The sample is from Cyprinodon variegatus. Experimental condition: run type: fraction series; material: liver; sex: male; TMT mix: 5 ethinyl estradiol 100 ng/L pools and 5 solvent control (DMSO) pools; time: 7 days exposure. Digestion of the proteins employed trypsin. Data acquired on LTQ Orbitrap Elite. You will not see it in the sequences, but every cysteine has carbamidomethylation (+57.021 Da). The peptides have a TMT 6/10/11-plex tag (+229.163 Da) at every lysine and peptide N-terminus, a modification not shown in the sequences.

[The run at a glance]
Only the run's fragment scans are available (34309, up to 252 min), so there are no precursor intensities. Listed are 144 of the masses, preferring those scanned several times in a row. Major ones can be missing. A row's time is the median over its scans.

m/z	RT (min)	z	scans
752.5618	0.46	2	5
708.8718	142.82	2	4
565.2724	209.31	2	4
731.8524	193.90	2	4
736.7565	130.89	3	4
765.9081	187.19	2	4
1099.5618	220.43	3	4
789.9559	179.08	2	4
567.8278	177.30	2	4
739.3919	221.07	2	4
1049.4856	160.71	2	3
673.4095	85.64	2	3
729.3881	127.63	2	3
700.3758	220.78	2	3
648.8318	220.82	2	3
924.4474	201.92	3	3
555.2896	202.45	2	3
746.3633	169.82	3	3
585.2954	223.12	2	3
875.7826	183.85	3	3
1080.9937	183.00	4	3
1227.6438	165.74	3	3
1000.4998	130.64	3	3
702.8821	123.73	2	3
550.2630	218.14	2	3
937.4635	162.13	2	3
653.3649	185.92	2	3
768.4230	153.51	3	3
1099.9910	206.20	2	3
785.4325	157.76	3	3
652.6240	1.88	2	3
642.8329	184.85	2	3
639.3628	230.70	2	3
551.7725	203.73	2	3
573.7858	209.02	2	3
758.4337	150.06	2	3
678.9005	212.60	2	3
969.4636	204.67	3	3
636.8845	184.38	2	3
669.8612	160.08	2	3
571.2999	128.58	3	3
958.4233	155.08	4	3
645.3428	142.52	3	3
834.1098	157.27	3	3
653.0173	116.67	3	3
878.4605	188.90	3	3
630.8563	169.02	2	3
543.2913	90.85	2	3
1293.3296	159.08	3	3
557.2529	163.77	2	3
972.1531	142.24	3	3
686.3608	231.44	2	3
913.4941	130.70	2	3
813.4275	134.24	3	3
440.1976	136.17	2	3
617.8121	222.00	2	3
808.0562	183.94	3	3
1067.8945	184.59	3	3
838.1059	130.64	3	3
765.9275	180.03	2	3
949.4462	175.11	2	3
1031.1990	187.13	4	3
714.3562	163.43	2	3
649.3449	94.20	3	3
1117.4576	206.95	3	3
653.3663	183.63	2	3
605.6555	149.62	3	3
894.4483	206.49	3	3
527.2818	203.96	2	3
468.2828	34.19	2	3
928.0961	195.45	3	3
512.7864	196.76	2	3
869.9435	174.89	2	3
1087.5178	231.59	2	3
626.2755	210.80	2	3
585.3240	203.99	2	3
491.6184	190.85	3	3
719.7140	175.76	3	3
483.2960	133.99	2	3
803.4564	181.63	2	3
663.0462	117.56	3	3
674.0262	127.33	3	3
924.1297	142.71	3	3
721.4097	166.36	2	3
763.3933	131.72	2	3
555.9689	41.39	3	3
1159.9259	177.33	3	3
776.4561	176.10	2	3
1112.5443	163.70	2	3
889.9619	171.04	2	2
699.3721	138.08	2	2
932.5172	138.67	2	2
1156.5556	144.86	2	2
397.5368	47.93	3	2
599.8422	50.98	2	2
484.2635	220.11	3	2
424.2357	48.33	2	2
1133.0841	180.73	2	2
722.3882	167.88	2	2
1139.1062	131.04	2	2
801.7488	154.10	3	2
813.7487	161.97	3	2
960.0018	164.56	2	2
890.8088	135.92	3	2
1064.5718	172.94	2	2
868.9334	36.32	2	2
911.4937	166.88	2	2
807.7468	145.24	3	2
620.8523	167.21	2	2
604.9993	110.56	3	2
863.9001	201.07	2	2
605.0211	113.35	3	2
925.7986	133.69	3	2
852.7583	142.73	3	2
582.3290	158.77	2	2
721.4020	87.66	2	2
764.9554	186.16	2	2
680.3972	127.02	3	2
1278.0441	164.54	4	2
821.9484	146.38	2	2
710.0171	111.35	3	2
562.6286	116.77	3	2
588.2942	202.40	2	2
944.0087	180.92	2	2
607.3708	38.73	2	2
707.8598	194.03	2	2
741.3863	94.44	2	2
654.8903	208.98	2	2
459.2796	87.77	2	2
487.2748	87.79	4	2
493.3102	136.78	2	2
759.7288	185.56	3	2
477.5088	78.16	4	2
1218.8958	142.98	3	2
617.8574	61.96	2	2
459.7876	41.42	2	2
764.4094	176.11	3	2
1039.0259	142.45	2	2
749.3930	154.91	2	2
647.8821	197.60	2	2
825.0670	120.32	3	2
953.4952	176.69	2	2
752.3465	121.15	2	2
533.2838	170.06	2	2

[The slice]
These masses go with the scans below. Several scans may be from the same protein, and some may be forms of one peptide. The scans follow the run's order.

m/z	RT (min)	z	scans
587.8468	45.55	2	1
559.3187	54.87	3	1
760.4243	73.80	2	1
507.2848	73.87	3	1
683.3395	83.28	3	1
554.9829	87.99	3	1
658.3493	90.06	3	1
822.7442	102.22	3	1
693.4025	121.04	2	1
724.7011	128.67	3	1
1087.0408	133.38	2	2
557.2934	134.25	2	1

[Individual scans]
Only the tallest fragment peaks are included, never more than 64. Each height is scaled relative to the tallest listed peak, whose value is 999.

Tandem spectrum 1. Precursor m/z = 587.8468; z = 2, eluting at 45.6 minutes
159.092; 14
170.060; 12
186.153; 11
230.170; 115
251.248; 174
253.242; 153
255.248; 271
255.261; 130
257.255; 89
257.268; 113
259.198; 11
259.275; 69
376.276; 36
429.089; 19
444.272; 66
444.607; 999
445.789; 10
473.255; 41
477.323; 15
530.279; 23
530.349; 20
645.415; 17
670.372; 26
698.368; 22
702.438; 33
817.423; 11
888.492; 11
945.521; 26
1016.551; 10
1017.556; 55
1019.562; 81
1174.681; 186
Shortlist:
#1 GGEGPATK (probable)
Protein: Ribosome biogenesis protein BRX1 homolog (A0A3Q2D6Q6)
Fragment annotation: 376.276 -> y1; 477.323 -> y2; 645.415 -> y4; 702.438 -> y5; 888.492 -> y7; 473.255 -> b3; 530.279 -> b4; 698.368 -> b6; 530.349 -> y3-H2O; 259.198 -> a1; 670.372 -> a6; 1174.681 -> precursor; 230.170 -> whole tag

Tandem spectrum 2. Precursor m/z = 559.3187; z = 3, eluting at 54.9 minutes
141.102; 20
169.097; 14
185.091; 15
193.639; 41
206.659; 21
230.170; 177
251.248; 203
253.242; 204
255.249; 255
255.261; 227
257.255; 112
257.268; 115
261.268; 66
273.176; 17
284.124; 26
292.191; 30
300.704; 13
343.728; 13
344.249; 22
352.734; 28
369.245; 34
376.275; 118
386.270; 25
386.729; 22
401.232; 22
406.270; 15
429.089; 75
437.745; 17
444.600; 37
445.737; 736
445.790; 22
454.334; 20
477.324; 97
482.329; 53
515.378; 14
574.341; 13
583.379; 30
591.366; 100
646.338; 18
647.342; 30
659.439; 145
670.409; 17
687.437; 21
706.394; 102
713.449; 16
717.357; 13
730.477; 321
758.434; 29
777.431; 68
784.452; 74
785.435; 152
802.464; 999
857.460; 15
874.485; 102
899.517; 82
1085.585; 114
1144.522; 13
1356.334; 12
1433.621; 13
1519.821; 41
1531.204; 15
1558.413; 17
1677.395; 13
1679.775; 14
Shortlist:
#1 RITSDPADNTK (confident)
Protein: NADH-cytochrome b5 reductase (A0A3Q2EK63)
Fragment annotation: 376.275 -> y1; 477.324 -> y2; 591.366 -> y3; 706.394 -> y4; 777.431 -> y5; 874.485 -> y6; 437.745 -> y6²⁺; 386.270 -> b1; 193.639 -> b1²⁺; 300.704 -> b3²⁺; 687.437 -> b4; 802.464 -> b5; 899.517 -> b6; 1085.585 -> b8; 574.341 -> y3-NH3; 857.460 -> y6-NH3; 482.329 -> b2-NH3; 583.379 -> b3-NH3; 292.191 -> b3-NH3²⁺; 670.409 -> b4-NH3; 784.452 -> b5-H2O; 785.435 -> b5-NH3; 659.439 -> a4; 141.102 -> internal PA-CO; 169.097 -> internal PA; 284.124 -> internal DPA; 230.170 -> whole tag

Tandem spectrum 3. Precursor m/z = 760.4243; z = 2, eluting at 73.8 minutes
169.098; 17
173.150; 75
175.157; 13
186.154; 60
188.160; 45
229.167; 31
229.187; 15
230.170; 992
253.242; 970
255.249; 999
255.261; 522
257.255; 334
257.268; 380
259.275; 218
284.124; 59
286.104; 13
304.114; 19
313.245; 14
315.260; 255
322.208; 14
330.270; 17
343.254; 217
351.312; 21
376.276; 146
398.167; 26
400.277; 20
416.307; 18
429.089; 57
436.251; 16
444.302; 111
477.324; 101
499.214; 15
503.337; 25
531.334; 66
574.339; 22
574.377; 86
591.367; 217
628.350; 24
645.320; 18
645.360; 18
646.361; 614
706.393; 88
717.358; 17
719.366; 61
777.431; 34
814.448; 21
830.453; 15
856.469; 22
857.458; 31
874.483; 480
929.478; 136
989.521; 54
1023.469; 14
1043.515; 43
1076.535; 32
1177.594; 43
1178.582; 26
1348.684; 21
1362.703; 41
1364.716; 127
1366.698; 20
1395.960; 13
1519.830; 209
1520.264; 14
Relative to scan 2, the neutral mass is about 156.10 Da lighter. Shared peaks include scan 2's y1, y2, y3, y4, y5 and y6. Moved by the same mass: that scan's b4 to 531.334 (b3 here), b5 to 646.361 (b4 here), b8 to 929.478 (b7 here).
Shortlist:
#1 ITSDPADNTK (confident)
Protein: NADH-cytochrome b5 reductase (A0A3Q2EK63)
Fragment annotation: 376.276 -> y1; 477.324 -> y2; 591.367 -> y3; 706.393 -> y4; 777.431 -> y5; 874.483 -> y6; 1076.535 -> y8; 1177.594 -> y9; 343.254 -> b1; 444.302 -> b2; 531.334 -> b3; 646.361 -> b4; 814.448 -> b6; 929.478 -> b7; 1043.515 -> b8; 574.339 -> y3-NH3; 856.469 -> y6-H2O; 857.458 -> y6-NH3; 628.350 -> b4-H2O; 315.260 -> a1; 416.307 -> a2; 503.337 -> a3; 1519.830 -> precursor; 284.124 -> internal DPA; 286.104 -> internal TSD-H2O; 304.114 -> internal TSD; 398.167 -> internal PADN; 499.214 -> internal PADNT; 230.170 -> whole tag

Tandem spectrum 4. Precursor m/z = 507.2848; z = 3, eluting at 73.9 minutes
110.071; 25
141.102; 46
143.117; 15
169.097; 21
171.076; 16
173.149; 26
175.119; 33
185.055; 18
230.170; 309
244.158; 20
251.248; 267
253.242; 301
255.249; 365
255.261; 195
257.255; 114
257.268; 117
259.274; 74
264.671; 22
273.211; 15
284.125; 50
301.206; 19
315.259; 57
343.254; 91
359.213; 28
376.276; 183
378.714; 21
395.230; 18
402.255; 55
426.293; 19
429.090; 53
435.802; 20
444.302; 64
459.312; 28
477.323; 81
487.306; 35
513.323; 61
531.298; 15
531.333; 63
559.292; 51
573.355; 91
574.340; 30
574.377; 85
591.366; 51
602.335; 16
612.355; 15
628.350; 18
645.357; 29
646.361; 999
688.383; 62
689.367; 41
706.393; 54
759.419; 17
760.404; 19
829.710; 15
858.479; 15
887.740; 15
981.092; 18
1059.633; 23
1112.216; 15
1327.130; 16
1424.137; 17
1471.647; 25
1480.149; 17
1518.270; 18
The same neutral mass as scan 3, at another charge and at about the same time. The peaks in common include that scan's b1, b2, b3, b4, y1, y2, y3 and y4.
Shortlist:
#1 ITSDPADNTK (confident)
Protein: NADH-cytochrome b5 reductase (A0A3Q2EK63)
Fragment annotation: 376.276 -> y1; 477.323 -> y2; 591.366 -> y3; 706.393 -> y4; 343.254 -> b1; 444.302 -> b2; 531.333 -> b3; 646.361 -> b4; 459.312 -> y2-H2O; 573.355 -> y3-H2O; 574.340 -> y3-NH3; 688.383 -> y4-H2O; 689.367 -> y4-NH3; 759.419 -> y5-H2O; 760.404 -> y5-NH3; 426.293 -> b2-H2O; 513.323 -> b3-H2O; 628.350 -> b4-H2O; 315.259 -> a1; 141.102 -> internal PA-CO; 169.097 -> internal PA; 284.125 -> internal DPA; 230.170 -> whole tag

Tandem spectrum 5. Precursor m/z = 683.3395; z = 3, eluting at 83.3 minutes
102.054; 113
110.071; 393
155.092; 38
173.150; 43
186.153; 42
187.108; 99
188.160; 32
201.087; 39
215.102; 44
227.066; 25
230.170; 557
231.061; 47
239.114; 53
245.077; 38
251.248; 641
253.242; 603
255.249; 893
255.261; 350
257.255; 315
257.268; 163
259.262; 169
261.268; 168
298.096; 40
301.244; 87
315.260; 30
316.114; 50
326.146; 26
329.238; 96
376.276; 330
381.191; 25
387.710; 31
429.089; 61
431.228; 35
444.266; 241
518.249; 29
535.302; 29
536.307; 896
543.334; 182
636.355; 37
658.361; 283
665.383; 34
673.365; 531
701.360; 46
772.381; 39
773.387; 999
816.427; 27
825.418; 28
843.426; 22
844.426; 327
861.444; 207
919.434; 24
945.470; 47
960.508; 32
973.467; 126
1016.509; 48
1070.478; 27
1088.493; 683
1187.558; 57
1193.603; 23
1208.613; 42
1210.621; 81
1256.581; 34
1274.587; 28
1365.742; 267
Shortlist:
#1 VDVDDAEDVSTHCK (confident)
Protein: Thioredoxin (A0A3Q2D297)
Fragment annotation: 376.276 -> y1; 536.307 -> y2; 673.365 -> y3; 387.710 -> y4²⁺; 861.444 -> y5; 431.228 -> y5²⁺; 960.508 -> y6; 329.238 -> b1; 444.266 -> b2; 543.334 -> b3; 658.361 -> b4; 773.387 -> b5; 844.426 -> b6; 973.467 -> b7; 1088.493 -> b8; 1187.558 -> b9; 1274.587 -> b10; 1070.478 -> b8-H2O; 1256.581 -> b10-H2O; 301.244 -> a1; 816.427 -> a6; 945.470 -> a7; 187.108 -> internal VS; 201.087 -> internal AE; 215.102 -> internal DV; 227.066 -> internal ED-H2O; 231.061 -> internal DD; 239.114 -> internal TH; 245.077 -> internal ED; 298.096 -> internal HC; 316.114 -> internal DAE; 326.146 -> internal STH; 102.054 -> immonium E; 110.071 -> immonium H; 230.170 -> whole tag

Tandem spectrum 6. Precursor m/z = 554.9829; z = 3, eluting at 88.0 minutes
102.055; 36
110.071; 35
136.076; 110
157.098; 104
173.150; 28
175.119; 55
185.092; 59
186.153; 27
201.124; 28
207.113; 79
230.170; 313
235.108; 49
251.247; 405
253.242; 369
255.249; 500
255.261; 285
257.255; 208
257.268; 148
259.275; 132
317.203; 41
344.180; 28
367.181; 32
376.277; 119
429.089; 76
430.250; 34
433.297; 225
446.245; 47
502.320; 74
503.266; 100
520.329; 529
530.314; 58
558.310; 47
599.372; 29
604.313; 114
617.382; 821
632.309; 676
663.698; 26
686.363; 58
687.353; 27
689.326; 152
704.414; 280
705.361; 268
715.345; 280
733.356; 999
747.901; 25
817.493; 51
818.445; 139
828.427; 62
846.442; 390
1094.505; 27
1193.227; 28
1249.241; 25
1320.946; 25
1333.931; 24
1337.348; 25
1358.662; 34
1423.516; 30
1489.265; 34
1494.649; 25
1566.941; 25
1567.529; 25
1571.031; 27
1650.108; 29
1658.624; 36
Shortlist:
#1 SEGETIISPSGK (confident)
Protein: Coatomer subunit delta (A0A3Q2CR23)
Fragment annotation: 376.277 -> y1; 433.297 -> y2; 520.329 -> y3; 617.382 -> y4; 704.414 -> y5; 817.493 -> y6; 317.203 -> b1; 446.245 -> b2; 503.266 -> b3; 632.309 -> b4; 733.356 -> b5; 846.442 -> b6; 502.320 -> y3-H2O; 599.372 -> y4-H2O; 715.345 -> b5-H2O; 828.427 -> b6-H2O; 604.313 -> a4; 705.361 -> a5; 818.445 -> a6; 157.098 -> internal SP-CO; 185.092 -> internal SP; 201.124 -> internal IS; 344.180 -> internal ETI; 102.055 -> immonium E; 230.170 -> whole tag

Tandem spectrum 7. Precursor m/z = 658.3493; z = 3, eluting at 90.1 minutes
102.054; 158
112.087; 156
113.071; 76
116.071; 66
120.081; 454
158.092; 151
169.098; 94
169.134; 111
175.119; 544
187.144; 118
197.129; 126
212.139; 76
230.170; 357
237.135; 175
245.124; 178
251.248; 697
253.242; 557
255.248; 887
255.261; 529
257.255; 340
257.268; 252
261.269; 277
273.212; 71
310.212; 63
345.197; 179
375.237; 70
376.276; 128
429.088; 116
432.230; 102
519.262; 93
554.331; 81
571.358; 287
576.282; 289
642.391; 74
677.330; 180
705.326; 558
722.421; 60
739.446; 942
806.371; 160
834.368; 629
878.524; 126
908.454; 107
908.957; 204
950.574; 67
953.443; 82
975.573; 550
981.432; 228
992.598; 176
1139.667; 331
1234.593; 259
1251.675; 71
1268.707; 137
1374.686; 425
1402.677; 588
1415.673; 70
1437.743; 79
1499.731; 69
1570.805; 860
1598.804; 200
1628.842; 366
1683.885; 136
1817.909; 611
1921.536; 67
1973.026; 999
Shortlist:
#1 DSSGEEFPRPAPVLSR (confident)
Protein: Alpha-methylacyl-CoA racemase (A0A3Q2CEQ9)
Fragment annotation: 175.119 -> y1; 375.237 -> y3; 571.358 -> y5; 642.391 -> y6; 739.446 -> y7; 992.598 -> y9; 1139.667 -> y10; 1268.707 -> y11; 1628.842 -> y15; 345.197 -> b1; 432.230 -> b2; 519.262 -> b3; 576.282 -> b4; 705.326 -> b5; 834.368 -> b6; 981.432 -> b7; 1234.593 -> b9; 1402.677 -> b11; 1499.731 -> b12; 1598.804 -> b13; 158.092 -> y1-NH3; 245.124 -> y2-NH3; 554.331 -> y5-NH3; 722.421 -> y7-NH3; 878.524 -> y8-NH3; 975.573 -> y9-NH3; 1251.675 -> y11-NH3; 1437.743 -> y13-NH3; 677.330 -> a5; 806.371 -> a6; 953.443 -> a7; 1374.686 -> a11; 1570.805 -> a13; 1973.026 -> precursor; 169.098 -> internal PA; 169.134 -> internal PV-CO; 197.129 -> internal PV; 310.212 -> internal PVL; 102.054 -> immonium E; 112.087 -> immonium R-NH3; 120.081 -> immonium F; 230.170 -> whole tag

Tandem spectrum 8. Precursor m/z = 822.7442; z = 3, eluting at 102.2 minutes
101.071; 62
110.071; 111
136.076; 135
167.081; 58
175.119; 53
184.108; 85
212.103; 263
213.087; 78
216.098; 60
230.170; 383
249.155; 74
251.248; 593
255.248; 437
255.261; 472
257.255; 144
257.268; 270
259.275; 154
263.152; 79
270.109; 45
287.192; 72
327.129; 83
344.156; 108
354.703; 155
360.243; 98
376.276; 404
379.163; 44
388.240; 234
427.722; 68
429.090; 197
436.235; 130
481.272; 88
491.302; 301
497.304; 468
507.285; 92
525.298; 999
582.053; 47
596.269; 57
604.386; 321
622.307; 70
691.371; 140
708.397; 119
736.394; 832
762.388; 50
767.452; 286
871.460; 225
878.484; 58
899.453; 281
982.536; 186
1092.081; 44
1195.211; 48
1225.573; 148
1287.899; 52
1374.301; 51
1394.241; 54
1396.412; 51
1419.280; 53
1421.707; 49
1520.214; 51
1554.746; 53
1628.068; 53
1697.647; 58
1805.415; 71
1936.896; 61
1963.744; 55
Shortlist:
#1 GTHPNYPDGGQMSQYLDK (confident)
Protein: NADH-cytochrome b5 reductase (A0A3Q2EK63)
Fragment annotation: 376.276 -> y1; 491.302 -> y2; 604.386 -> y3; 767.452 -> y4; 982.536 -> y6; 287.192 -> b1; 388.240 -> b2; 525.298 -> b3; 263.152 -> b3²⁺; 736.394 -> b5; 899.453 -> b6; 1225.573 -> b10; 878.484 -> y5-NH3; 507.285 -> b3-H2O; 360.243 -> a2; 497.304 -> a3; 708.397 -> a5; 871.460 -> a6; 184.108 -> internal PN-CO; 212.103 -> internal PN; 213.087 -> internal PD; 216.098 -> internal SQ; 270.109 -> internal PDG; 327.129 -> internal PDGG; 379.163 -> internal SQY; 101.071 -> immonium Q; 110.071 -> immonium H; 136.076 -> immonium Y; 230.170 -> whole tag

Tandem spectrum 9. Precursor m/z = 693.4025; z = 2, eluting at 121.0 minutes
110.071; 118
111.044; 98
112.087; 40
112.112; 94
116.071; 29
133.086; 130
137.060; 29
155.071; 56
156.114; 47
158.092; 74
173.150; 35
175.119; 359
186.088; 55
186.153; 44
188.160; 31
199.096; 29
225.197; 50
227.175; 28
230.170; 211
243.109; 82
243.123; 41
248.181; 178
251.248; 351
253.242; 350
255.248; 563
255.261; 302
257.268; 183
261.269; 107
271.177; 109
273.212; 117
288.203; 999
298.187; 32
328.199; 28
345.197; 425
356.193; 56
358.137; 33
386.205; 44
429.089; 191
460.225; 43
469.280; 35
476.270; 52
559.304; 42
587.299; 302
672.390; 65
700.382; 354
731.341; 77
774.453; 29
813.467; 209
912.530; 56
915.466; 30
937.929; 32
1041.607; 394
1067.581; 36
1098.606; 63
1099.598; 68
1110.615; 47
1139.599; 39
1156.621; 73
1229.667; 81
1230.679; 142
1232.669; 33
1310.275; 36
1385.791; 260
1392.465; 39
Shortlist:
#1 N[+0.9840]GGQILVADLR (confident)
Protein: Protein SEC13 homolog (A0A3Q2DXJ4)
Fragment annotation: 175.119 -> y1; 288.203 -> y2; 1041.607 -> y10; 345.197 -> b1; 587.299 -> b4; 700.382 -> b5; 813.467 -> b6; 912.530 -> b7; 1098.606 -> b9; 158.092 -> y1-NH3; 271.177 -> y2-NH3; 386.205 -> y3-NH3; 559.304 -> a4; 672.390 -> a5; 1385.791 -> precursor; 186.088 -> internal GQ; 227.175 -> internal IL; 243.109 -> internal GGQ; 356.193 -> internal GGQI; 112.087 -> immonium R-NH3; 230.170 -> whole tag

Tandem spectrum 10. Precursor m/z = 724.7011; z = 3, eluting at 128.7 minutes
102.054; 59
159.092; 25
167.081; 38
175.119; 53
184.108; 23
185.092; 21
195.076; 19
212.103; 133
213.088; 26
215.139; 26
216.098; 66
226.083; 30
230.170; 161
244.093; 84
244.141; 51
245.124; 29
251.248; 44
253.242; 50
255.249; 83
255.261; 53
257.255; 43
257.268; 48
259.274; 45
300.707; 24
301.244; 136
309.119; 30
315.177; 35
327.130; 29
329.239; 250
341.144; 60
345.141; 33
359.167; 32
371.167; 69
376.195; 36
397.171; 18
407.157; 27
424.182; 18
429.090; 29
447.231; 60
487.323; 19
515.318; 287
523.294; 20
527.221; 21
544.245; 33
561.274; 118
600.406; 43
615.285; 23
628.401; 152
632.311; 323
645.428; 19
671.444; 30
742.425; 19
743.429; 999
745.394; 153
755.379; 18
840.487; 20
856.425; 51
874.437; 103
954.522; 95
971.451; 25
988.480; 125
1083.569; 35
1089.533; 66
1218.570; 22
Shortlist:
#1 VWLDPNETNEIANANSR (confident)
Protein: Ribosomal protein L19 (A0A3Q2CX75)
Fragment annotation: 175.119 -> y1; 376.195 -> y3; 447.231 -> y4; 561.274 -> y5; 632.311 -> y6; 745.394 -> y7; 874.437 -> y8; 988.480 -> y9; 1089.533 -> y10; 1218.570 -> y11; 329.239 -> b1; 515.318 -> b2; 628.401 -> b3; 743.429 -> b4; 840.487 -> b5; 954.522 -> b6; 1083.569 -> b7; 244.141 -> y2-H2O; 245.124 -> y2-NH3; 359.167 -> y3-NH3; 544.245 -> y5-NH3; 615.285 -> y6-NH3; 856.425 -> y8-H2O; 971.451 -> y9-NH3; 301.244 -> a1; 487.323 -> a2; 600.406 -> a3; 184.108 -> internal PN-CO; 185.092 -> internal DP-CO; 212.103 -> internal PN; 213.088 -> internal DP; 216.098 -> internal TN; 226.083 -> internal NE-H2O; 244.093 -> internal NE; 327.130 -> internal DPN; 341.144 -> internal PNE; 345.141 -> internal NET; 371.167 -> internal ANAN; 102.054 -> immonium E; 159.092 -> immonium W; 230.170 -> whole tag

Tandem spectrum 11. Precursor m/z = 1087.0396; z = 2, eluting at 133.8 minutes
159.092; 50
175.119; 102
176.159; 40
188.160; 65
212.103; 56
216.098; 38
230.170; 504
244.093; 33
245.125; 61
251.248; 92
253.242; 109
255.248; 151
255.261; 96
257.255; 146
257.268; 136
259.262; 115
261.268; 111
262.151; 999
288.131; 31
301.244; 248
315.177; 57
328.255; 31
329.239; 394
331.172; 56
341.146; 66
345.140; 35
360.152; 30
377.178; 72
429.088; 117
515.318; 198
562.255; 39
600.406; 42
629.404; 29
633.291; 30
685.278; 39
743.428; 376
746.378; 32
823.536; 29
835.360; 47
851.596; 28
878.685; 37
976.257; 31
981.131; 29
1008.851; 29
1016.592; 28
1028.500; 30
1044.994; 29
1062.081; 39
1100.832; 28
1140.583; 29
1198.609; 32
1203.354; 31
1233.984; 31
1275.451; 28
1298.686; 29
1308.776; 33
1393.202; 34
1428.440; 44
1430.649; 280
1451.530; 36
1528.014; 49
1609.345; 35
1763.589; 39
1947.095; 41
Relative to scan 10, the neutral mass is about 0.98 Da heavier. Recurring here: that scan's b1, b2, b4 and y1. Moved by the same mass: scan 10's y3 to 377.178, y5 to 562.255, y6 to 633.291, y7 to 746.378.
Shortlist:
#1 VWLDPNETNEIANAN[+0.9840]SR (confident)
Protein: Ribosomal protein L19 (A0A3Q2CX75)
Fragment annotation: 175.119 -> y1; 262.151 -> y2; 377.178 -> y3; 562.255 -> y5; 633.291 -> y6; 746.378 -> y7; 1430.649 -> y13; 329.239 -> b1; 515.318 -> b2; 743.428 -> b4; 245.125 -> y2-NH3; 360.152 -> y3-NH3; 301.244 -> a1; 600.406 -> a3; 212.103 -> internal PN; 216.098 -> internal TN; 244.093 -> internal NE; 341.146 -> internal PNE; 345.140 -> internal NET; 685.278 -> internal PNETNE; 159.092 -> immonium W; 230.170 -> whole tag

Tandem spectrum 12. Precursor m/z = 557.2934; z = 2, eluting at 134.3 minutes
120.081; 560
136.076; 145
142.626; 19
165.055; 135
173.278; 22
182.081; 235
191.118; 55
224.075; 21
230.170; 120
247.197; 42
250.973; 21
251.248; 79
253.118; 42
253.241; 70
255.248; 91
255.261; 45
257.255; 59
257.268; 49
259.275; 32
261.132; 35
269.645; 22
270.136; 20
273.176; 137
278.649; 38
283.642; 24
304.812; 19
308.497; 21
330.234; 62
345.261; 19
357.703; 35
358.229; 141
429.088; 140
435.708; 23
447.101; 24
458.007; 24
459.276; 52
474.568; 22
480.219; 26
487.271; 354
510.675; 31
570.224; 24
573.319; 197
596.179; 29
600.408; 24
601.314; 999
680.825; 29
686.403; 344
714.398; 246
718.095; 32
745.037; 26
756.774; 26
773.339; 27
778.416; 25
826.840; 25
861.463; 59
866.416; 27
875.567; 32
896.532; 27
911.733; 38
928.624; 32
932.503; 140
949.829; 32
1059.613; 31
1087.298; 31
Shortlist:
#1 QENIFAY (confident)
Protein: NADH-cytochrome b5 reductase (A0A3Q2EK63)
Fragment annotation: 182.081 -> y1; 253.118 -> y2; 358.229 -> b1; 487.271 -> b2; 601.314 -> b3; 714.398 -> b4; 861.463 -> b5; 932.503 -> b6; 330.234 -> a1; 459.276 -> a2; 573.319 -> a3; 686.403 -> a4; 120.081 -> immonium F; 136.076 -> immonium Y; 230.170 -> whole tag

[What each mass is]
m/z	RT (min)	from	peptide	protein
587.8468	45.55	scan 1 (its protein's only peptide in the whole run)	GGEGPATK	Ribosome biogenesis protein BRX1 homolog (A0A3Q2D6Q6) (rests on one peptide)
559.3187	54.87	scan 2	RITSDPADNTK	NADH-cytochrome b5 reductase (A0A3Q2EK63)
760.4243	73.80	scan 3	ITSDPADNTK	NADH-cytochrome b5 reductase (A0A3Q2EK63)
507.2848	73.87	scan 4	ITSDPADNTK	NADH-cytochrome b5 reductase (A0A3Q2EK63)
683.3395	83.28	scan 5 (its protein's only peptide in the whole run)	VDVDDAEDVSTHCK	Thioredoxin (A0A3Q2D297) (rests on one peptide)
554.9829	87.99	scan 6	SEGETIISPSGK	Coatomer subunit delta (A0A3Q2CR23)
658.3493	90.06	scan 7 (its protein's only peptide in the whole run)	DSSGEEFPRPAPVLSR	Alpha-methylacyl-CoA racemase (A0A3Q2CEQ9) (rests on one peptide)
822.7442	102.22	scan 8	GTHPNYPDGGQMSQYLDK	NADH-cytochrome b5 reductase (A0A3Q2EK63)
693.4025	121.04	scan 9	N[+0.9840]GGQILVADLR	Protein SEC13 homolog (A0A3Q2DXJ4)
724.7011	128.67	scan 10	VWLDPNETNEIANANSR	Ribosomal protein L19 (A0A3Q2CX75)
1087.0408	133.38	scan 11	VWLDPNETNEIANAN[+0.9840]SR	Ribosomal protein L19 (A0A3Q2CX75)
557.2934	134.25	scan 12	QENIFAY	NADH-cytochrome b5 reductase (A0A3Q2EK63)

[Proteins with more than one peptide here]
- Scans 2, 3, 4, 8 and 12: 4 peptides of NADH-cytochrome b5 reductase (A0A3Q2EK63). These scans cover residues 119-136, 196-206 and 298-304 of its 304 residues.